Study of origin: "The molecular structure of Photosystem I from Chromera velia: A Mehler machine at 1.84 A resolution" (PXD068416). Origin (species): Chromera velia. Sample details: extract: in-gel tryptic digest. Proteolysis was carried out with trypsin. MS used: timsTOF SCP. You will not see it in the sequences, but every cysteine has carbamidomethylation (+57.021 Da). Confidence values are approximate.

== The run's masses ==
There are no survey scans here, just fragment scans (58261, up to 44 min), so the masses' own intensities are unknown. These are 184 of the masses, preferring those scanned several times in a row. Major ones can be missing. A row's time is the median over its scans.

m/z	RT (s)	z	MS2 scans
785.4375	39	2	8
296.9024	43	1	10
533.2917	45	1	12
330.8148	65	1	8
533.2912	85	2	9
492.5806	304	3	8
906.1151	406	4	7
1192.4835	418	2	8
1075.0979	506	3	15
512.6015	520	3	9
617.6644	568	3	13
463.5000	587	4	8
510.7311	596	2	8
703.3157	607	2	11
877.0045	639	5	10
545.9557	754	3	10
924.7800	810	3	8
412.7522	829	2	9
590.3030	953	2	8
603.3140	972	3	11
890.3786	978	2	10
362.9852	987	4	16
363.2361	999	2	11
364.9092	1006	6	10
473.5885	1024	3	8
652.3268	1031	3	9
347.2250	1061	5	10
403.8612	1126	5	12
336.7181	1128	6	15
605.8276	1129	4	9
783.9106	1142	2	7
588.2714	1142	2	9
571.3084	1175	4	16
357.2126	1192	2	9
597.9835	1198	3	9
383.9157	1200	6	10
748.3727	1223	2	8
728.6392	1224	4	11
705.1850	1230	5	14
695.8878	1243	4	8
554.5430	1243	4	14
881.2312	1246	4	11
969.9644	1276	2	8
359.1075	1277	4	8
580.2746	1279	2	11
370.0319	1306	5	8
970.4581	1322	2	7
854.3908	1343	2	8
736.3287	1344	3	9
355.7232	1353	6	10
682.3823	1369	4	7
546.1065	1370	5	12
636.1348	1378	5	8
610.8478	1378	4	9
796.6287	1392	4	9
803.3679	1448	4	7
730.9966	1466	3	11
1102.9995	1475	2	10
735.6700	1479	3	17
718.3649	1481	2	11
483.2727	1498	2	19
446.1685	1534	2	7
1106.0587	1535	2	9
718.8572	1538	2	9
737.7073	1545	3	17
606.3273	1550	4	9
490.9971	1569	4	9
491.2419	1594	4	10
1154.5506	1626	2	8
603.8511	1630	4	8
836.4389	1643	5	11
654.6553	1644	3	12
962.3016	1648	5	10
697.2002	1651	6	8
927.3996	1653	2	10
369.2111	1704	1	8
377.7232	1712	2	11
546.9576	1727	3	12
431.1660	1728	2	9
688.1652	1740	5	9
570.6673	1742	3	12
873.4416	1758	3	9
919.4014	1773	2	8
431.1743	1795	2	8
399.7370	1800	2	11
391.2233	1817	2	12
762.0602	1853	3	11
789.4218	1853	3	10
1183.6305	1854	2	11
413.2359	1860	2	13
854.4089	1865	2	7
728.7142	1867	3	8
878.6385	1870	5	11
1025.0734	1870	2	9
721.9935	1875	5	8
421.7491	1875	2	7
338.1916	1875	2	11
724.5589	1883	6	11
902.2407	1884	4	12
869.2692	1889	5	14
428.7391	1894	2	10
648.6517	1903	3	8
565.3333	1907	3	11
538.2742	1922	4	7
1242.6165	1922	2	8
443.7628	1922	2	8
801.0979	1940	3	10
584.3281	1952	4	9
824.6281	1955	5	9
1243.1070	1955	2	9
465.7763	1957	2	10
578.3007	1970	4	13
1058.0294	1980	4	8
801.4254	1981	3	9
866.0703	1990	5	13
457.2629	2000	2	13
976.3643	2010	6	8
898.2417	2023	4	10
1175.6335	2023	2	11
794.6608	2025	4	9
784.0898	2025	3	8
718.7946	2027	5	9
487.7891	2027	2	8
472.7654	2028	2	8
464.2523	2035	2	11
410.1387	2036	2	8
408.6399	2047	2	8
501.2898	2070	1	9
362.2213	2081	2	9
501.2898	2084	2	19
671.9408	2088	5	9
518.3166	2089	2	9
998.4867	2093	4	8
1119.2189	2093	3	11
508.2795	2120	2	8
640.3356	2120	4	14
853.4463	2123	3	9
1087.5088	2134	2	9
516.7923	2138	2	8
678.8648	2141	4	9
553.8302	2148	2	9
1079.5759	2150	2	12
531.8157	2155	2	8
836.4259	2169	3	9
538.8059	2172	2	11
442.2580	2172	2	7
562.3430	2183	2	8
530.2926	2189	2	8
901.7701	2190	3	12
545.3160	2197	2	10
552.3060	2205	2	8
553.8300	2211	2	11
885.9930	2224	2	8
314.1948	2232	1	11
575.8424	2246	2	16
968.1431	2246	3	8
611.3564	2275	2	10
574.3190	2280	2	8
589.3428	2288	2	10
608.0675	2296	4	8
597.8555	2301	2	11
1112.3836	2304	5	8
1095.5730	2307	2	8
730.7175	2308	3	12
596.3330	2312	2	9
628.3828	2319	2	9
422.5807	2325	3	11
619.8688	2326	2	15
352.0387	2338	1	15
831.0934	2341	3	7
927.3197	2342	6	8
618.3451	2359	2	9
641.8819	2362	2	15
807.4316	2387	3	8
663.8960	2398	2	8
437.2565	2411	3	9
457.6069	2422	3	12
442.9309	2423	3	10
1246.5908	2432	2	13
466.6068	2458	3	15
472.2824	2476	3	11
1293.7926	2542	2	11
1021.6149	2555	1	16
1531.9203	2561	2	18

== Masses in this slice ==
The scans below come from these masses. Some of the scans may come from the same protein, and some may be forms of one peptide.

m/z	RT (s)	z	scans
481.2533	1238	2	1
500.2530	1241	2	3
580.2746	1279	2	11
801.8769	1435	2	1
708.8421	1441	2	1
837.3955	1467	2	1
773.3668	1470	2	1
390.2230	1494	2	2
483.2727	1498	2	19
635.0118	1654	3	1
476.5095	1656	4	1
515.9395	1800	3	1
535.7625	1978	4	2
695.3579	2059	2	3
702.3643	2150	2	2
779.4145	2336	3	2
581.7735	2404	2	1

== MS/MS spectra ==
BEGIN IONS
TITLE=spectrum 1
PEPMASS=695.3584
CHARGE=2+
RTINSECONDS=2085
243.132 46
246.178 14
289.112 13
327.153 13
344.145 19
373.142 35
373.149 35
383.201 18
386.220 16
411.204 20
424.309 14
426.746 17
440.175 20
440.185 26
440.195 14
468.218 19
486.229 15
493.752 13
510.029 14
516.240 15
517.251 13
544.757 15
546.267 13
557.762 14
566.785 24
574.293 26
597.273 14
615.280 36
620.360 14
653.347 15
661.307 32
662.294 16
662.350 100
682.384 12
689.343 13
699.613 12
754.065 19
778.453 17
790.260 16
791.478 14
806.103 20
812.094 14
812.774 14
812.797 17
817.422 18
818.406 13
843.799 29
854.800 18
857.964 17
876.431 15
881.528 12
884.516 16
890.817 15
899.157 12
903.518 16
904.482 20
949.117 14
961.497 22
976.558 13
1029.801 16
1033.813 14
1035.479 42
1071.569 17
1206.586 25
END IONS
Peak labels:
mz,ion
246.178,y2 +VK
662.350,y6
904.482,y8 +EI
961.497,y9 +G
574.293,y10++ +W
243.132,b2 +EL
486.229,b4 +WG
615.280,b5 +E
411.204,b3-H2O
468.218,b4-H2O
597.273,b5-H2O
373.149,internal-WGE
516.240,internal-PGFDV
Candidate: ELWGEIPGFDVK (99%)

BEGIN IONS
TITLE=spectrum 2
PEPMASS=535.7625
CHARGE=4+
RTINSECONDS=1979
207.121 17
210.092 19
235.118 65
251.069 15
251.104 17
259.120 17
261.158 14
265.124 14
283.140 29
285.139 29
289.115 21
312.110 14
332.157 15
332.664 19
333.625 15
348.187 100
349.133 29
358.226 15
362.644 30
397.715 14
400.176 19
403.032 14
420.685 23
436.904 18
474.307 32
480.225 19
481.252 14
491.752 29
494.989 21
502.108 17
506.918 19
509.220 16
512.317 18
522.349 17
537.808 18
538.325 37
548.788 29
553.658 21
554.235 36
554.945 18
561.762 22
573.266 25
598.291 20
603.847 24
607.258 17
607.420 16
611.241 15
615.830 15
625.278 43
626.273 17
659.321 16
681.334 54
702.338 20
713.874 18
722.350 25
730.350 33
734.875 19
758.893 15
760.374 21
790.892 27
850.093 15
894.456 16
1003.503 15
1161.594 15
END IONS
Peak labels:
mz,ion
261.158,y2 +NK
348.187,y3 +S
681.334,y5 +FW
235.118,b2 +PH
554.235,b5 +FGD
625.278,b6 +A
730.350,b13++
598.291,b15+++ +FW
259.120,y4-NH3++
607.258,b6-H2O
207.121,a2
Candidate: PHFGDALSRIYSDFWSNK (80%)

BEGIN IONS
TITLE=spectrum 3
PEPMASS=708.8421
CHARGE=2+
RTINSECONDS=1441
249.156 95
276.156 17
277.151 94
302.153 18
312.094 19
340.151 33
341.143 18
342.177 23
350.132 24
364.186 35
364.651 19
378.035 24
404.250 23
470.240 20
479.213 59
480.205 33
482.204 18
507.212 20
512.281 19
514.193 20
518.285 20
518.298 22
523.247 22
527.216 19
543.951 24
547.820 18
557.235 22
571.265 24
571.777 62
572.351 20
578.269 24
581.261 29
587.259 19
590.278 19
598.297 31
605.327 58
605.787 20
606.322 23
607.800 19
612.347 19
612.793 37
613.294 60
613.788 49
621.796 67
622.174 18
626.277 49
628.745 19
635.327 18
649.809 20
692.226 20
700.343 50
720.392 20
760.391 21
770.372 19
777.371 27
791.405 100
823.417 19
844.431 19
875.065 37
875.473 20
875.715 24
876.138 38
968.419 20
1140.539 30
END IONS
Peak labels:
mz,ion
276.156,y3 +TVG
404.250,y4 +K
518.298,y5 +N
605.327,y6 +S
791.405,y7 +W
1140.539,y10 +SDF
277.151,b2 +IY
364.186,b3 +S
479.213,b4 +D
626.277,b5 +F
571.265,b9++
621.796,b10++ +T
612.793,b10-H2O++
249.156,a2
700.343,parent-NH3++
350.132,internal-SDF
Candidate: IYSDFWSNKTVG (99%)

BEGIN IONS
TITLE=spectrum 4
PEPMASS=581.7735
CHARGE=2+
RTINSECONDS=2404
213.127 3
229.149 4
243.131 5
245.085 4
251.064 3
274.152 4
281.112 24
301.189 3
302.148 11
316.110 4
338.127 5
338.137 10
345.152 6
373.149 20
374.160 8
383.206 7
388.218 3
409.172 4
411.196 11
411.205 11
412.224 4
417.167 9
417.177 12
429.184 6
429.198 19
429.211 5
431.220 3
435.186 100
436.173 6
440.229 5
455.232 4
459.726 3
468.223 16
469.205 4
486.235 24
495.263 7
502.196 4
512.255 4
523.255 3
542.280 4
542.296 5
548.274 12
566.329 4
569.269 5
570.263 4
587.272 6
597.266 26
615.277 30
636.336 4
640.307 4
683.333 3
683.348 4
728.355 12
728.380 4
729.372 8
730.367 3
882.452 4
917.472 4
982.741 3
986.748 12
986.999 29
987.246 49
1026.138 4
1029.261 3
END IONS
Against scan 1, this peptide measures about 227.17 Da lighter. Shared peaks include that scan's b2, b4 and b5. Shifted by that mass: scan 1's y6 to 435.186 (y4 here).
Peak labels:
mz,ion
281.112,y2 +FD
338.137,y3 +G
435.186,y4 +P
548.274,y5 +I
243.131,b2 +EL
429.211,b3 +W
486.235,b4 +G
615.277,b5 +E
728.355,b6 +I
882.452,b8 +PG
417.177,y4-H2O
411.205,b3-H2O
468.223,b4-H2O
597.266,b5-H2O
302.148,internal-PGF
373.149,internal-WGE
Candidate: ELWGEIPGFD (99%)

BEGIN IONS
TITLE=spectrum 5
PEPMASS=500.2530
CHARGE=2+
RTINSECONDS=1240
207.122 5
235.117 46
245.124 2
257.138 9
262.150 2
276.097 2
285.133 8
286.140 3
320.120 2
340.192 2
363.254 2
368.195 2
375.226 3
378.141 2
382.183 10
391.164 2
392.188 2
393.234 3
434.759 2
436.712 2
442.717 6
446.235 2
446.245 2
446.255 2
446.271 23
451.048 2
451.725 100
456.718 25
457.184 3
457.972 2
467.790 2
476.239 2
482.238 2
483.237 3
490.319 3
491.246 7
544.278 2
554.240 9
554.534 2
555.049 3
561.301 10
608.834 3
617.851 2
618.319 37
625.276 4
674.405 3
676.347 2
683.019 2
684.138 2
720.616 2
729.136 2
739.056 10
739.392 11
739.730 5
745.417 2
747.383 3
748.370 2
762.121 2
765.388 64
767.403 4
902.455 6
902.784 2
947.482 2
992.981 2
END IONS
Peak labels:
mz,ion
262.150,y2 +SR
446.271,y4 +AL
561.301,y5 +D
618.319,y6 +G
765.388,y7 +F
902.455,y8 +H
451.725,y8++
235.117,b2 +PH
382.183,b3 +F
554.240,b5 +GD
625.276,b6 +A
245.124,y2-NH3
544.278,y5-NH3
747.383,y7-H2O
748.370,y7-NH3
442.717,y8-H2O++
207.122,a2
491.246,parent-H2O++
257.138,internal-HF-CO
285.133,internal-HF
391.164,internal-FGDA
457.184,internal-HFGD
Candidate: PHFGDALSR (99%)

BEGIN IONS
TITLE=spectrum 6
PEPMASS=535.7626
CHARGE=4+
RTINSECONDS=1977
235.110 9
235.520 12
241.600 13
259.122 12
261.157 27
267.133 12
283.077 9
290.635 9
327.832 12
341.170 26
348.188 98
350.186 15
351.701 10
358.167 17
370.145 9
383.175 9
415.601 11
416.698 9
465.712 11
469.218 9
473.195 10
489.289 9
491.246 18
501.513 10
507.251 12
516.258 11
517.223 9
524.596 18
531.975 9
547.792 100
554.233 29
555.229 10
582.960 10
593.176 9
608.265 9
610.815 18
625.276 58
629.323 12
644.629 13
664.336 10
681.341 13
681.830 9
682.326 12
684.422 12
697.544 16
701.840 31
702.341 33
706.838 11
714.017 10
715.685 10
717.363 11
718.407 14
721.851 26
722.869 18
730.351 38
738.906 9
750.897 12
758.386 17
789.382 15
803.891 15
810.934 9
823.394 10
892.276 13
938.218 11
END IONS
Peak labels:
mz,ion
261.157,y2 +NK
348.188,y3 +S
681.341,y5 +FW
341.170,y5++
701.840,y11++
758.386,y12++ +L
554.233,b5
625.276,b6 +A
491.246,b9++ +LSR
327.832,b9+++
547.792,b10++ +I
629.323,b11++ +Y
730.351,b13++ +SD
803.891,b14++ +F
516.258,y4-H2O
259.122,y4-NH3++
664.336,b12-NH3++
721.851,b13-NH3++
714.017,parent+++
702.341,y11++ M+1
Candidate: PHFGDALSRIYSDFWSNK (99%)

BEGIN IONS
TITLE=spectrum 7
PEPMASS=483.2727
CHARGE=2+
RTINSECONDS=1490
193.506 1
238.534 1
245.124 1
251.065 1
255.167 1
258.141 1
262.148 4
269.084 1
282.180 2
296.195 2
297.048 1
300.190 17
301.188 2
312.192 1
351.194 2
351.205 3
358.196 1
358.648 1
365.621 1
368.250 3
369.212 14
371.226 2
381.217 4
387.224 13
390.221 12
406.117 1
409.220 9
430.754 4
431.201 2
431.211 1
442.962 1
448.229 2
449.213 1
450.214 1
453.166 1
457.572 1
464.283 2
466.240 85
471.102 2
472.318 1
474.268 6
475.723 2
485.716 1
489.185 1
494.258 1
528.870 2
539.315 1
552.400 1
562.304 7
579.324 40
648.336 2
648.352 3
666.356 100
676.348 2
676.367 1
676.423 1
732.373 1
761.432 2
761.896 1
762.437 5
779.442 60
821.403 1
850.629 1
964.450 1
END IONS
Peak labels:
mz,ion
262.148,y2 +SR
409.220,y3 +F
466.240,y4 +G
579.324,y5 +L
666.356,y6 +S
779.442,y7 +L
390.221,y7++
300.190,b3 +SVL
387.224,b4 +S
245.124,y2-NH3
448.229,y4-H2O
449.213,y4-NH3
562.304,y5-NH3
648.352,y6-H2O
761.432,y7-H2O
381.217,y7-H2O++
430.754,y8-H2O++
282.180,b3-H2O
369.212,b4-H2O
539.315,b6-H2O
474.268,parent-H2O++
371.226,internal-LSLG
Candidate: SVLSLGFSR (99%)

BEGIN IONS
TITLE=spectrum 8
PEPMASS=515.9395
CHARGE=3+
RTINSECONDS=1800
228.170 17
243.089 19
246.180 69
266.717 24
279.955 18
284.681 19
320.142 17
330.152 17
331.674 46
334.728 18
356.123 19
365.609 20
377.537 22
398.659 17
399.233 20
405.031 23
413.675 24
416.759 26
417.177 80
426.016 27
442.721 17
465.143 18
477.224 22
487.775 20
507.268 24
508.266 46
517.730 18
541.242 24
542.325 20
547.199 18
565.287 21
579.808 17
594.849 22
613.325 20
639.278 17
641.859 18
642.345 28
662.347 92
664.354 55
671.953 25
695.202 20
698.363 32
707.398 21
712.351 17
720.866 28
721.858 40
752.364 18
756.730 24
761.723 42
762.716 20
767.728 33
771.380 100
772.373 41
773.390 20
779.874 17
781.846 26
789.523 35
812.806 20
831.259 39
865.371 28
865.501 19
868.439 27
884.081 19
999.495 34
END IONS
Compared with scan 1, the neutral mass is about 156.09 Da heavier. The peaks in common include that scan's y2 and y6. Shifted by that mass: scan 1's b2 to 399.233 (b3 here), b5 to 771.380 (b6 here).
Peak labels:
mz,ion
246.180,y2 +VK
565.287,y5 +GFD
662.347,y6 +P
331.674,y6++
399.233,b3 +REL
642.345,b5 +WG
771.380,b6 +E
228.170,y2-H2O
417.177,internal-PGFD
Candidate: RELWGEIPGFDVK (99%)

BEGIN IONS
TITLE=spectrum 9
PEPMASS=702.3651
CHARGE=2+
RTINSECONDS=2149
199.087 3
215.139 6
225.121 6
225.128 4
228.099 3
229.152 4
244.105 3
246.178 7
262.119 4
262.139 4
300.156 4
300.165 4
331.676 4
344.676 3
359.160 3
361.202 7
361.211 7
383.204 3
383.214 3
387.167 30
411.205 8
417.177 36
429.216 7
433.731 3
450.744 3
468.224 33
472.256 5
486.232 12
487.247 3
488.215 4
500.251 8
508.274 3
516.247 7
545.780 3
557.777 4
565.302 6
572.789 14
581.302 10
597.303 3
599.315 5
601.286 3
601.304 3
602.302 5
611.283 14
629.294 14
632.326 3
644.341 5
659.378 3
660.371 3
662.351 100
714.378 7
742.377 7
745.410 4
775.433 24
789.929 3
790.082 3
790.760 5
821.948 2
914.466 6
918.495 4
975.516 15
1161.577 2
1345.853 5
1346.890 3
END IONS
Against scan 1, this peptide measures about 14.01 Da heavier. Recurring here: that scan's b4, y2 and y6. Moved by the same mass, divided by the ion's charge: scan 1's b5 to 629.294, y8 to 918.495, y9 to 975.516, y10++ to 581.302.
Peak labels:
mz,ion
246.178,y2 +VK
361.211,y3 +D
508.274,y4 +F
565.302,y5 +G
662.351,y6 +P
331.676,y6++
775.433,y7 +I
918.495,y8 +E[Methyl]
975.516,y9 +G
1161.577,y10 +W
581.302,y10++
429.216,b3 +ELW
486.232,b4 +G
629.294,b5 +E[Methyl]
742.377,b6 +I
229.152,y2-NH3
644.341,y6-H2O
450.744,y8-H2O++
572.789,y10-NH3++
225.121,b2-H2O
411.205,b3-H2O
468.224,b4-H2O
611.283,b5-H2O
215.139,a2
714.378,a6
387.167,internal-WGE[Methyl]
417.177,internal-PGFD
500.251,internal-LWGE[Methyl]
516.247,internal-PGFDV
Candidate: ELWGE[Methyl]IPGFDVK (90%)

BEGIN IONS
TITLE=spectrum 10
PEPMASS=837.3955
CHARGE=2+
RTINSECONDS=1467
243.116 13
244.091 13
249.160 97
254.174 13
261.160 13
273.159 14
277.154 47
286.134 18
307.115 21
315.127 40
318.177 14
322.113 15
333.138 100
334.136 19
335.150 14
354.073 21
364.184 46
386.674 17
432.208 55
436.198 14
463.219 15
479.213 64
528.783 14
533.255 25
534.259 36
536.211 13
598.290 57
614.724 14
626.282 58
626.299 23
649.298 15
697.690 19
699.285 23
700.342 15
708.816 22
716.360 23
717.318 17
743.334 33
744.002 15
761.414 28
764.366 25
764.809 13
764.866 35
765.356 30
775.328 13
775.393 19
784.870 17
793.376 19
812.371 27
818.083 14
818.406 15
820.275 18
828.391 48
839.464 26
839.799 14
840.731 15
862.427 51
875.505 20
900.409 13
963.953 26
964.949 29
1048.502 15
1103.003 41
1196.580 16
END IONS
Compared with scan 3, the neutral mass is about 257.11 Da heavier. Shared peaks include scan 3's b2, b3, b4 and b5. Moved by the same mass: that scan's y3 to 533.255 (y6 here), y5 to 775.393 (y8 here), y6 to 862.427 (y9 here), y7 to 1048.502 (y10 here).
Peak labels:
mz,ion
333.138,y4
432.208,y5 +V
533.255,y6 +T
775.393,y8 +NK
862.427,y9 +S
1048.502,y10 +W
598.290,y11++ +F
277.154,b2 +IY
364.184,b3 +S
479.213,b4 +D
626.282,b5 +F
764.366,b13++
315.127,y4-H2O
249.160,a2
828.391,parent-H2O++
244.091,internal-GEG
536.211,internal-SDFW
764.866,b13++ M+1
Candidate: IYSDFWSNKTVGEGA (99%)

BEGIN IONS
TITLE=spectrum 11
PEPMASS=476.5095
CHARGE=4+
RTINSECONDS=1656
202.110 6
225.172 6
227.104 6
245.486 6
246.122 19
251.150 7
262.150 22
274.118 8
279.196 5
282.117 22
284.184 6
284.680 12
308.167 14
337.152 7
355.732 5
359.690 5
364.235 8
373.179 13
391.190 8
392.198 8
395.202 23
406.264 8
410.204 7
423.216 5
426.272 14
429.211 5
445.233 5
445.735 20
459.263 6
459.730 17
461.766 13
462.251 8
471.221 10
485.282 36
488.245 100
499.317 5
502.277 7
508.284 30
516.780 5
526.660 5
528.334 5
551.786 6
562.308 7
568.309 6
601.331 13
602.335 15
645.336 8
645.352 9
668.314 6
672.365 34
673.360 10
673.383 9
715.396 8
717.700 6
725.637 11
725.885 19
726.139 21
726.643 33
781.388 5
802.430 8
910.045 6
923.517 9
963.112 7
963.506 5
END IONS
Peak labels:
mz,ion
262.150,y2 +SR
391.190,y3 +E
488.245,y4 +P
601.331,y5 +I
672.365,y6 +A
461.766,y8++ +HI
715.396,y13++
568.309,y15+++ +SW
373.179,y3-H2O
471.221,y4-NH3
963.506,b9-H2O
282.117,internal-SGH
364.235,internal-HLI
395.202,internal-SGHL
Candidate: SLSWSGHLIHIAIPESR (99%)

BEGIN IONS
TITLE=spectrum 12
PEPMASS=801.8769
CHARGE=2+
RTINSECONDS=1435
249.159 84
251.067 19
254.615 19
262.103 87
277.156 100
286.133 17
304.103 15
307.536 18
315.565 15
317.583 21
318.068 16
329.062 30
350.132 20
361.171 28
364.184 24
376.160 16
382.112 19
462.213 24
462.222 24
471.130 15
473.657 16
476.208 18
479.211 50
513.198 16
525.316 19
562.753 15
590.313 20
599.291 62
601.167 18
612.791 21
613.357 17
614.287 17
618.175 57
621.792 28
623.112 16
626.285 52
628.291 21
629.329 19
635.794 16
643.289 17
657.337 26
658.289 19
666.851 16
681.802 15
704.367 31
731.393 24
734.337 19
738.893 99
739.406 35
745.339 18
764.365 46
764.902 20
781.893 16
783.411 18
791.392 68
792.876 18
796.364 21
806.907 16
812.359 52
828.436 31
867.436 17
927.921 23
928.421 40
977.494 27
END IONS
Compared with scan 10, the neutral mass is about 71.04 Da lighter. Shared peaks include scan 10's b2, b3, b4, b5 and b13++. Shifted by that mass: that scan's y4 to 262.103 (y3 here), y5 to 361.171 (y4 here), y6 to 462.222 (y5 here), y8 to 704.367 (y7 here), y9 to 791.392 (y8 here).
Peak labels:
mz,ion
262.103,y3 +GEG
361.171,y4 +V
462.222,y5 +T
590.313,y6 +K
704.367,y7 +N
791.392,y8 +S
745.339,y13++
277.156,b2 +IY
364.184,b3 +S
479.211,b4 +D
626.285,b5 +F
812.359,b6 +W
621.792,b10++
764.365,b13++ +VGE
562.753,b9-NH3++
612.791,b10-H2O++
249.159,a2
792.876,parent-H2O++
350.132,internal-SDF
513.198,internal-YSDF
Candidate: IYSDFWSNKTVGEG (99%)

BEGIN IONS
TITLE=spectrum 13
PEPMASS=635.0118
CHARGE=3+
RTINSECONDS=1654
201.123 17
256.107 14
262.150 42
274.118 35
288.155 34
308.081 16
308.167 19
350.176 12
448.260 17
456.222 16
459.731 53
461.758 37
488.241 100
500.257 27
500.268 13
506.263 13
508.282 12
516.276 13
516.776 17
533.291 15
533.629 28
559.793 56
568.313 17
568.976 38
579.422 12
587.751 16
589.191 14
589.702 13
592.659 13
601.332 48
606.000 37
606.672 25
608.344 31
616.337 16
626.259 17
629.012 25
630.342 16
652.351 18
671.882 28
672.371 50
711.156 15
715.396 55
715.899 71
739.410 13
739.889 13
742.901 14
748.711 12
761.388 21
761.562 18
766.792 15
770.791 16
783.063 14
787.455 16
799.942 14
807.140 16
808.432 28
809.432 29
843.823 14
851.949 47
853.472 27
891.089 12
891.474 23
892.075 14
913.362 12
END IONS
The same neutral mass as scan 11, at another charge and at about the same time. The peaks in common include that scan's y2, y4, y5, y6, y8++ and y13++.
Peak labels:
mz,ion
262.150,y2 +SR
488.241,y4 +PE
601.332,y5 +I
672.371,y6 +A
461.758,y8++ +HI
671.882,y12++
715.396,y13++ +S
808.432,y14++ +W
851.949,y15++ +S
606.000,y16+++ +L
201.123,b2 +SL
288.155,b3 +S
559.793,b10++
616.337,b11++ +I
456.222,b4-H2O
629.012,parent-H2O+++
715.899,y13++ M+1
Candidate: SLSWSGHLIHIAIPESR (99%)

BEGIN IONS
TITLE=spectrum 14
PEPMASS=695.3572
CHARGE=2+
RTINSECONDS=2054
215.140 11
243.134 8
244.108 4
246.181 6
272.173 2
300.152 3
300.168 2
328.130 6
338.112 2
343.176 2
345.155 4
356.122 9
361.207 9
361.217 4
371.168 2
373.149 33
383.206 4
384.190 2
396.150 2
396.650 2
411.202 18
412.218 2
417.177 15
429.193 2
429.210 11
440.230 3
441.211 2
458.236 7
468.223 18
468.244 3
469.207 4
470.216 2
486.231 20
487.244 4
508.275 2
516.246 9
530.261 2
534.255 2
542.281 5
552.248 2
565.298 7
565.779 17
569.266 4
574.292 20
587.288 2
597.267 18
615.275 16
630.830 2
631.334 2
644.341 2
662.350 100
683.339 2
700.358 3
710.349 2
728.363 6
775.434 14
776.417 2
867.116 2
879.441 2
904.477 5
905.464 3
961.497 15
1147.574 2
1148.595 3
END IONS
The same precursor as scan 1. Shared peaks include that scan's b2, b4, b5, y2, y6, y8, y9 and y10++.
Peak labels:
mz,ion
246.181,y2 +VK
361.207,y3 +D
508.275,y4 +F
565.298,y5 +G
662.350,y6 +P
775.434,y7 +I
904.477,y8 +E
961.497,y9 +G
1147.574,y10 +W
574.292,y10++
630.830,y11++ +L
243.134,b2 +EL
429.210,b3 +W
486.231,b4 +G
615.275,b5 +E
728.363,b6 +I
644.341,y6-H2O
565.779,y10-NH3++
411.202,b3-H2O
468.223,b4-H2O
597.267,b5-H2O
710.349,b6-H2O
215.140,a2
458.236,a4
244.108,internal-WG
272.173,internal-LW-CO
300.168,internal-LW
373.149,internal-WGE
417.177,internal-PGFD
516.246,internal-PGFDV
631.334,y11++ M+1
Candidate: ELWGEIPGFDVK (99%)

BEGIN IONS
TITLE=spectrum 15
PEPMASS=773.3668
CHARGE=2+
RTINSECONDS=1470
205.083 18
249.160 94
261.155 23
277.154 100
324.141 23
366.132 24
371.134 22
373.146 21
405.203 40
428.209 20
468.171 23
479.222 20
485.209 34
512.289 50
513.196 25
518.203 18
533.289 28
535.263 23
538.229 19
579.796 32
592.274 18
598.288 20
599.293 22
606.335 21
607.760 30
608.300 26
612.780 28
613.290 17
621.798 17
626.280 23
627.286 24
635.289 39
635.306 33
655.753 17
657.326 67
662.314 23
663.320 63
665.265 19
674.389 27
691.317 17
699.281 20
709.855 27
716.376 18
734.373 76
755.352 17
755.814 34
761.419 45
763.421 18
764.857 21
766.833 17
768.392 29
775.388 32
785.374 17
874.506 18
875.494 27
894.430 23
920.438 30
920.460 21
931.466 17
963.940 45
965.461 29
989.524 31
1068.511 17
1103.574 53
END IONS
Against scan 12, the neutral mass is about 57.02 Da lighter. Recurring here: that scan's b2, b4, b5 and b10++. Shifted by that mass: scan 12's y3 to 205.083 (y2 here), y5 to 405.203 (y4 here), y6 to 533.289 (y5 here), y8 to 734.373 (y7 here).
Peak labels:
mz,ion
205.083,y2 +GE
405.203,y4 +TV
533.289,y5 +K
734.373,y7 +SN
920.438,y8 +W
635.289,y11++ +SDF
277.154,b2 +IY
479.222,b4 +SD
626.280,b5 +F
621.798,b10++
612.780,b10-H2O++
613.290,b10-NH3++
662.314,b11-H2O++
691.317,b12-NH3++
249.160,a2
598.288,a5
764.857,parent-NH3++
366.132,internal-YSD
513.196,internal-YSDF
Candidate: IYSDFWSNKTVGE (99%)

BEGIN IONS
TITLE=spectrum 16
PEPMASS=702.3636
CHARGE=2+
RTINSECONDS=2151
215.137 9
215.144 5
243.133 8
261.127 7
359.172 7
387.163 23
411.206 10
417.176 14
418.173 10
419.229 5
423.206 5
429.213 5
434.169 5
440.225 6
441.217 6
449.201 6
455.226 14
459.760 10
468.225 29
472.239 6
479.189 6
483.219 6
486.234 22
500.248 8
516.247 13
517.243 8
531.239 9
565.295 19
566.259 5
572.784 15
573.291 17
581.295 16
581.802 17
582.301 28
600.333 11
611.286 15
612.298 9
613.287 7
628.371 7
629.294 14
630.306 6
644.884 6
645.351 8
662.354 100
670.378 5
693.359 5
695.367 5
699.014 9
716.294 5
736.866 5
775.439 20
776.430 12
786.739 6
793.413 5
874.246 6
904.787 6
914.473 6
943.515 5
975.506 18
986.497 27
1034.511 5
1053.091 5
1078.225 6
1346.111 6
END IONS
Same precursor as scan 9 and at about the same time. The peaks in common include scan 9's b3, b4, b5, y5, y6, y7, y9 and y10++.
Peak labels:
mz,ion
565.295,y5
662.354,y6 +P
775.439,y7 +I
975.506,y9 +GE[Methyl]
581.295,y10++ +W
243.133,b2 +EL
429.213,b3 +W
486.234,b4 +G
629.294,b5 +E[Methyl]
572.784,y10-NH3++
411.206,b3-H2O
468.225,b4-H2O
611.286,b5-H2O
215.137,a2
693.359,parent-H2O++
387.163,internal-WGE[Methyl]
417.176,internal-PGFD
500.248,internal-LWGE[Methyl]
516.247,internal-PGFDV
573.291,y10-NH3++ M+1
581.802,y10++ M+1
Candidate: ELWGE[Methyl]IPGFDVK (90%)

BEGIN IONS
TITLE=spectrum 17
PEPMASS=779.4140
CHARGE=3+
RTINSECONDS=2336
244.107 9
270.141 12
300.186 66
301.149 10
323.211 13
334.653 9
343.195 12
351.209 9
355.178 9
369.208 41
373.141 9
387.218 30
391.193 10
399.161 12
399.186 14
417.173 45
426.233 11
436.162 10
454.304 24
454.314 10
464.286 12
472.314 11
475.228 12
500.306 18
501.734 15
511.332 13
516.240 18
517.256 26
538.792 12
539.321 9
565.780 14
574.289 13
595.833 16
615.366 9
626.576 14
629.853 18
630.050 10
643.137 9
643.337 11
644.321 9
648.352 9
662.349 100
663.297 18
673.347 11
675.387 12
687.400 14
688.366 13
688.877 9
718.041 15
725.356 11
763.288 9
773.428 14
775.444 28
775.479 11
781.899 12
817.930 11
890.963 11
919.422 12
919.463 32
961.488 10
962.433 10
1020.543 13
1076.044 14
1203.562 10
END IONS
Relative to scan 1, this peptide measures about 946.52 Da heavier. The peaks in common include that scan's y6, y9 and y10++.
Peak labels:
mz,ion
662.349,y6
775.444,y7 +I
961.488,y9 +GE
574.289,y10++ +W
300.186,b3 +SVL
387.218,b4 +S
500.306,b5 +L
538.792,b10++
688.366,b12++ +LW
343.195,y3-H2O
565.780,y10-NH3++
369.208,b4-H2O
539.321,b6-H2O
773.428,b8-H2O
417.173,internal-PGFD
516.240,internal-PGFDV
Candidate: SVLSLGFSRELWGEIPGFDVK (90%)

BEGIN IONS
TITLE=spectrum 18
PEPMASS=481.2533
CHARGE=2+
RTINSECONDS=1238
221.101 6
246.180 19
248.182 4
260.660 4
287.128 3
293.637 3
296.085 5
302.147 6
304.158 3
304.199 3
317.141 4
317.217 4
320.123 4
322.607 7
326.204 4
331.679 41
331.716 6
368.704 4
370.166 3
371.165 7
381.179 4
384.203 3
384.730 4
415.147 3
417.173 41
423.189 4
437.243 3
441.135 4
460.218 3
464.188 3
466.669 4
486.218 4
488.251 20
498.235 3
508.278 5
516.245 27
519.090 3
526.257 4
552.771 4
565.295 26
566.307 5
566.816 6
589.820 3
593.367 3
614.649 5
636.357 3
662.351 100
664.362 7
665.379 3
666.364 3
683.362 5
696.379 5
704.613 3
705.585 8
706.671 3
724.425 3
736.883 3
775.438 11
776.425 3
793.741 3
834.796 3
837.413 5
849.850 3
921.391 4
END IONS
Relative to scan 14, the neutral mass is about 428.21 Da lighter. Shared peaks include scan 14's y2, y4, y5, y6 and y7.
Peak labels:
mz,ion
246.180,y2 +VK
508.278,y4 +FD
565.295,y5 +G
662.351,y6 +P
331.679,y6++
775.438,y7 +I
302.147,internal-PGF
320.123,internal-GFD
516.245,internal-PGFDV
Candidate: GEIPGFDVK (99%)

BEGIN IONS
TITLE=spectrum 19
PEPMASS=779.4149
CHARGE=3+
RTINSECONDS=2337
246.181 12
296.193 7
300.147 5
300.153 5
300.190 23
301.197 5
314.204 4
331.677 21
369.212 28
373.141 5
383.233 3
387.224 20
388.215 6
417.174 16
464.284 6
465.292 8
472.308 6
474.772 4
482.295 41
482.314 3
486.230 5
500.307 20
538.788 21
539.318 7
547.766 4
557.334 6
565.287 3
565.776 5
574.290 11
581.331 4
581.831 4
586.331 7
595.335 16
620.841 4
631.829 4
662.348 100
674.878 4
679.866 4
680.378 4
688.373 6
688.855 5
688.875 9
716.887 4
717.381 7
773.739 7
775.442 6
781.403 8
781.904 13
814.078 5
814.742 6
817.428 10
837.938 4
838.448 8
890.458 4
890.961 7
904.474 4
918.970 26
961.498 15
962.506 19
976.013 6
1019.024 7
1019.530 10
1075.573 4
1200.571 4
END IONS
The same precursor as scan 17 and at about the same time. Recurring here: that scan's b4, b5, b10++, b12++, y6, y7, y9 and y10++.
Peak labels:
mz,ion
246.181,y2 +VK
565.287,y5 +GFD
662.348,y6 +P
331.677,y6++
775.442,y7 +I
388.215,y7++
904.474,y8 +E
961.498,y9 +G
574.290,y10++ +W
890.458,y15++
918.970,y16++ +G
1019.024,y18++ +SL
1075.573,y19++ +L
717.381,y19+++
300.190,b3 +SVL
387.224,b4 +S
500.307,b5 +L
557.334,b6 +G
538.788,b10++
595.335,b11++ +L
688.373,b12++ +W
716.887,b13++ +G
781.403,b14++ +E
837.938,b15++ +I
565.776,y10-NH3++
369.212,b4-H2O
482.295,b5-H2O
539.318,b6-H2O
586.331,b11-H2O++
679.866,b12-NH3++
773.739,parent-NH3+++
300.153,internal-GEI
417.174,internal-PGFD
486.230,internal-ELWG
688.875,b12++ M+1
781.904,b14++ M+1
890.961,y15++ M+1
1019.530,y18++ M+1
Candidate: SVLSLGFSRELWGEIPGFDVK (99%)

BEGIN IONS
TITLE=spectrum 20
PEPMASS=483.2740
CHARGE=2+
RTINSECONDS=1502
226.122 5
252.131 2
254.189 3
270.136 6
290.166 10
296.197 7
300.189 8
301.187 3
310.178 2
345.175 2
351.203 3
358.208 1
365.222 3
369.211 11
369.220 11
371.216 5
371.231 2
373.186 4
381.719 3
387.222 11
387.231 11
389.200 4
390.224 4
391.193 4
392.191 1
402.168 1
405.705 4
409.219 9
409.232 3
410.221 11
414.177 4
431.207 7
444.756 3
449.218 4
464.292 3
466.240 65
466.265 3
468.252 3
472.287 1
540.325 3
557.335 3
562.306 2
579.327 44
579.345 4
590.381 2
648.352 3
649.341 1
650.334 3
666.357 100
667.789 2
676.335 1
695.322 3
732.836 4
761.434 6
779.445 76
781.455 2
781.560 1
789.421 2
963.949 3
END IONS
Same precursor as scan 7 and at about the same time. The peaks in common include that scan's b3, b4, y3, y4, y5, y6, y7 and y7++.
Peak labels:
mz,ion
409.219,y3 +FSR
466.240,y4 +G
579.327,y5 +L
290.166,y5++
666.357,y6 +S
779.445,y7 +L
390.224,y7++
300.189,b3 +SVL
387.222,b4 +S
557.335,b6 +LG
392.191,y3-NH3
449.218,y4-NH3
562.306,y5-NH3
648.352,y6-H2O
649.341,y6-NH3
761.434,y7-H2O
369.211,b4-H2O
371.231,internal-LSLG
Candidate: SVLSLGFSR (99%)

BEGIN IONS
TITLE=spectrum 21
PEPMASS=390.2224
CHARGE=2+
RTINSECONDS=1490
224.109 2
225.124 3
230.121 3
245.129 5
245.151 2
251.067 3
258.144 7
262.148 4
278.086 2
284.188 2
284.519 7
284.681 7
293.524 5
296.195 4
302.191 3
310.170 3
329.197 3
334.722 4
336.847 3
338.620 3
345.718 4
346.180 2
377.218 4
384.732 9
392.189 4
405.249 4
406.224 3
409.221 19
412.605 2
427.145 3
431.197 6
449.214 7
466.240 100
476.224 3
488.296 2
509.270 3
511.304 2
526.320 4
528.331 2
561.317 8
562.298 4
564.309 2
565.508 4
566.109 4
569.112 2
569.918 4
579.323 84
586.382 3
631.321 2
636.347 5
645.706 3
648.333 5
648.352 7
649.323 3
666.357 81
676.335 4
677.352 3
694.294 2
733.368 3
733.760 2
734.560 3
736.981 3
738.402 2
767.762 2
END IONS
Compared with scan 7, the neutral mass is about 186.10 Da lighter. Recurring here: that scan's y2, y3, y4, y5 and y6.
Peak labels:
mz,ion
262.148,y2 +SR
409.221,y3 +F
466.240,y4 +G
579.323,y5 +L
666.357,y6 +S
392.189,y3-NH3
449.214,y4-NH3
561.317,y5-H2O
562.298,y5-NH3
648.352,y6-H2O
649.323,y6-NH3
296.195,b3-H2O
258.144,internal-SLG
Candidate: LSLGFSR (99%)

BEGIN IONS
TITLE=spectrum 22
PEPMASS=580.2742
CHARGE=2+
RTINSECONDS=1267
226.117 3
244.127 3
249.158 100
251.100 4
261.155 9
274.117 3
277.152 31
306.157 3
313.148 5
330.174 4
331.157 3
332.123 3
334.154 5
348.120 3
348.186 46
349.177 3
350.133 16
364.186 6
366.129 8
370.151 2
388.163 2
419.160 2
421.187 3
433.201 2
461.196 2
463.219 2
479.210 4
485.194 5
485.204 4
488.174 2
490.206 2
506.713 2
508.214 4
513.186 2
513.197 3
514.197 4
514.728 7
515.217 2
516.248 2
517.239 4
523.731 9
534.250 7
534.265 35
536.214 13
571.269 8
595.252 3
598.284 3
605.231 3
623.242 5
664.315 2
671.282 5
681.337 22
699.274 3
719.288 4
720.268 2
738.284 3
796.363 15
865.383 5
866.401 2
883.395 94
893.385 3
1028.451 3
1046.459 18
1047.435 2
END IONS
Relative to scan 3, the neutral mass is about 257.14 Da lighter. The peaks in common include scan 3's b2, b3 and b4. Moved by the same mass: scan 3's y5 to 261.155 (y2 here), y6 to 348.186 (y3 here), y7 to 534.265 (y4 here), y10 to 883.395 (y7 here).
Peak labels:
mz,ion
261.155,y2 +NK
348.186,y3 +S
534.265,y4 +W
681.337,y5 +F
796.363,y6 +D
883.395,y7 +S
1046.459,y8 +Y
523.731,y8++
277.152,b2 +IY
364.186,b3 +S
479.210,b4 +D
244.127,y2-NH3
330.174,y3-H2O
331.157,y3-NH3
516.248,y4-H2O
517.239,y4-NH3
664.315,y5-NH3
865.383,y7-H2O
433.201,y7-H2O++
1028.451,y8-H2O
514.728,y8-H2O++
515.217,y8-NH3++
461.196,b4-H2O
249.158,a2
571.269,parent-H2O++
251.100,internal-YS
274.117,internal-WS
306.157,internal-FW-CO
332.123,internal-SDF-H2O
334.154,internal-FW
348.120,internal-YSD-H2O
350.133,internal-SDF
366.129,internal-YSD
370.151,internal-WSN-H2O
388.163,internal-WSN
421.187,internal-FWS
513.197,internal-YSDF
536.214,internal-SDFW
Candidate: IYSDFWSNK (99%)

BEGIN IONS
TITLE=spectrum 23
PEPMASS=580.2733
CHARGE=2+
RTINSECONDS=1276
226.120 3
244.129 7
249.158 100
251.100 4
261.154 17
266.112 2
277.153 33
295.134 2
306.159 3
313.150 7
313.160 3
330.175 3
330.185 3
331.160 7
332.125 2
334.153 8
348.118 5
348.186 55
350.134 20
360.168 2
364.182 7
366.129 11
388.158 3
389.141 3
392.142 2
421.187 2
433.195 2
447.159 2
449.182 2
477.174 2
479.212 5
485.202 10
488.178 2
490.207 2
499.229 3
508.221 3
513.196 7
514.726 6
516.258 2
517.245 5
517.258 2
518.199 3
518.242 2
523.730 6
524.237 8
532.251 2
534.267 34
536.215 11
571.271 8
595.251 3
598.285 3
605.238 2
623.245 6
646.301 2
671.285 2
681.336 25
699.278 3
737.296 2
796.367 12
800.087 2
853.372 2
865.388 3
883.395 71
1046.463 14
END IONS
Same precursor as scan 22 and at about the same time. The peaks in common include that scan's y2, y3, y4, y5, y6, y7, y8 and y8++.
Peak labels:
mz,ion
261.154,y2 +NK
348.186,y3 +S
534.267,y4 +W
681.336,y5 +F
796.367,y6 +D
883.395,y7 +S
1046.463,y8 +Y
523.730,y8++
277.153,b2 +IY
364.182,b3 +S
479.212,b4 +D
244.129,y2-NH3
330.175,y3-H2O
331.160,y3-NH3
516.258,y4-H2O
517.245,y4-NH3
865.388,y7-H2O
433.195,y7-H2O++
514.726,y8-H2O++
249.158,a2
571.271,parent-H2O++
251.100,internal-YS
306.159,internal-FW-CO
332.125,internal-SDF-H2O
334.153,internal-FW
348.118,internal-YSD-H2O
350.134,internal-SDF
366.129,internal-YSD
388.158,internal-WSN
421.187,internal-FWS
449.182,internal-DFW
513.196,internal-YSDF
536.215,internal-SDFW
Candidate: IYSDFWSNK (99%)

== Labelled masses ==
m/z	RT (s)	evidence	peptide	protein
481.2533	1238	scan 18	GEIPGFDVK	psaB
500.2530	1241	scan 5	PHFGDALSR	psaB
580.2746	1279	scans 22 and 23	IYSDFWSNK	psaB
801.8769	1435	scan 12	IYSDFWSNKTVGEG	psaB
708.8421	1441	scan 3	IYSDFWSNKTVG	psaB
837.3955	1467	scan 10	IYSDFWSNKTVGEGA	psaB
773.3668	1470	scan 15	IYSDFWSNKTVGE	psaB
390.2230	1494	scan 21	LSLGFSR	psaB
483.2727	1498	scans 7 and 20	SVLSLGFSR	psaB
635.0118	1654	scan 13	SLSWSGHLIHIAIPESR	psaB
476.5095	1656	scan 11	SLSWSGHLIHIAIPESR	psaB
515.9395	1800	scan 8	RELWGEIPGFDVK	psaB
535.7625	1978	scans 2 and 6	PHFGDALSRIYSDFWSNK	psaB
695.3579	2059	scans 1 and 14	ELWGEIPGFDVK	psaB
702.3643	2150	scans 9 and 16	ELWGE[Methyl]IPGFDVK	psaB
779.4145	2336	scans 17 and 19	SVLSLGFSRELWGEIPGFDVK	psaB
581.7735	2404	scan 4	ELWGEIPGFD	psaB

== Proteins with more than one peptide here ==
- Scans 1, 3, 4, 5, 6, 7, 8, 9, 10, 11, 12, 13, 14, 15, 16, 17, 18, 19, 20, 21, 22 and 23: 15 peptides of photosystem I (psaB, D9IXI4, Chromera velia). These scans cover residues 406-429, 496-516 and 589-605 of its 1139 residues. Scan 2 may belong here too.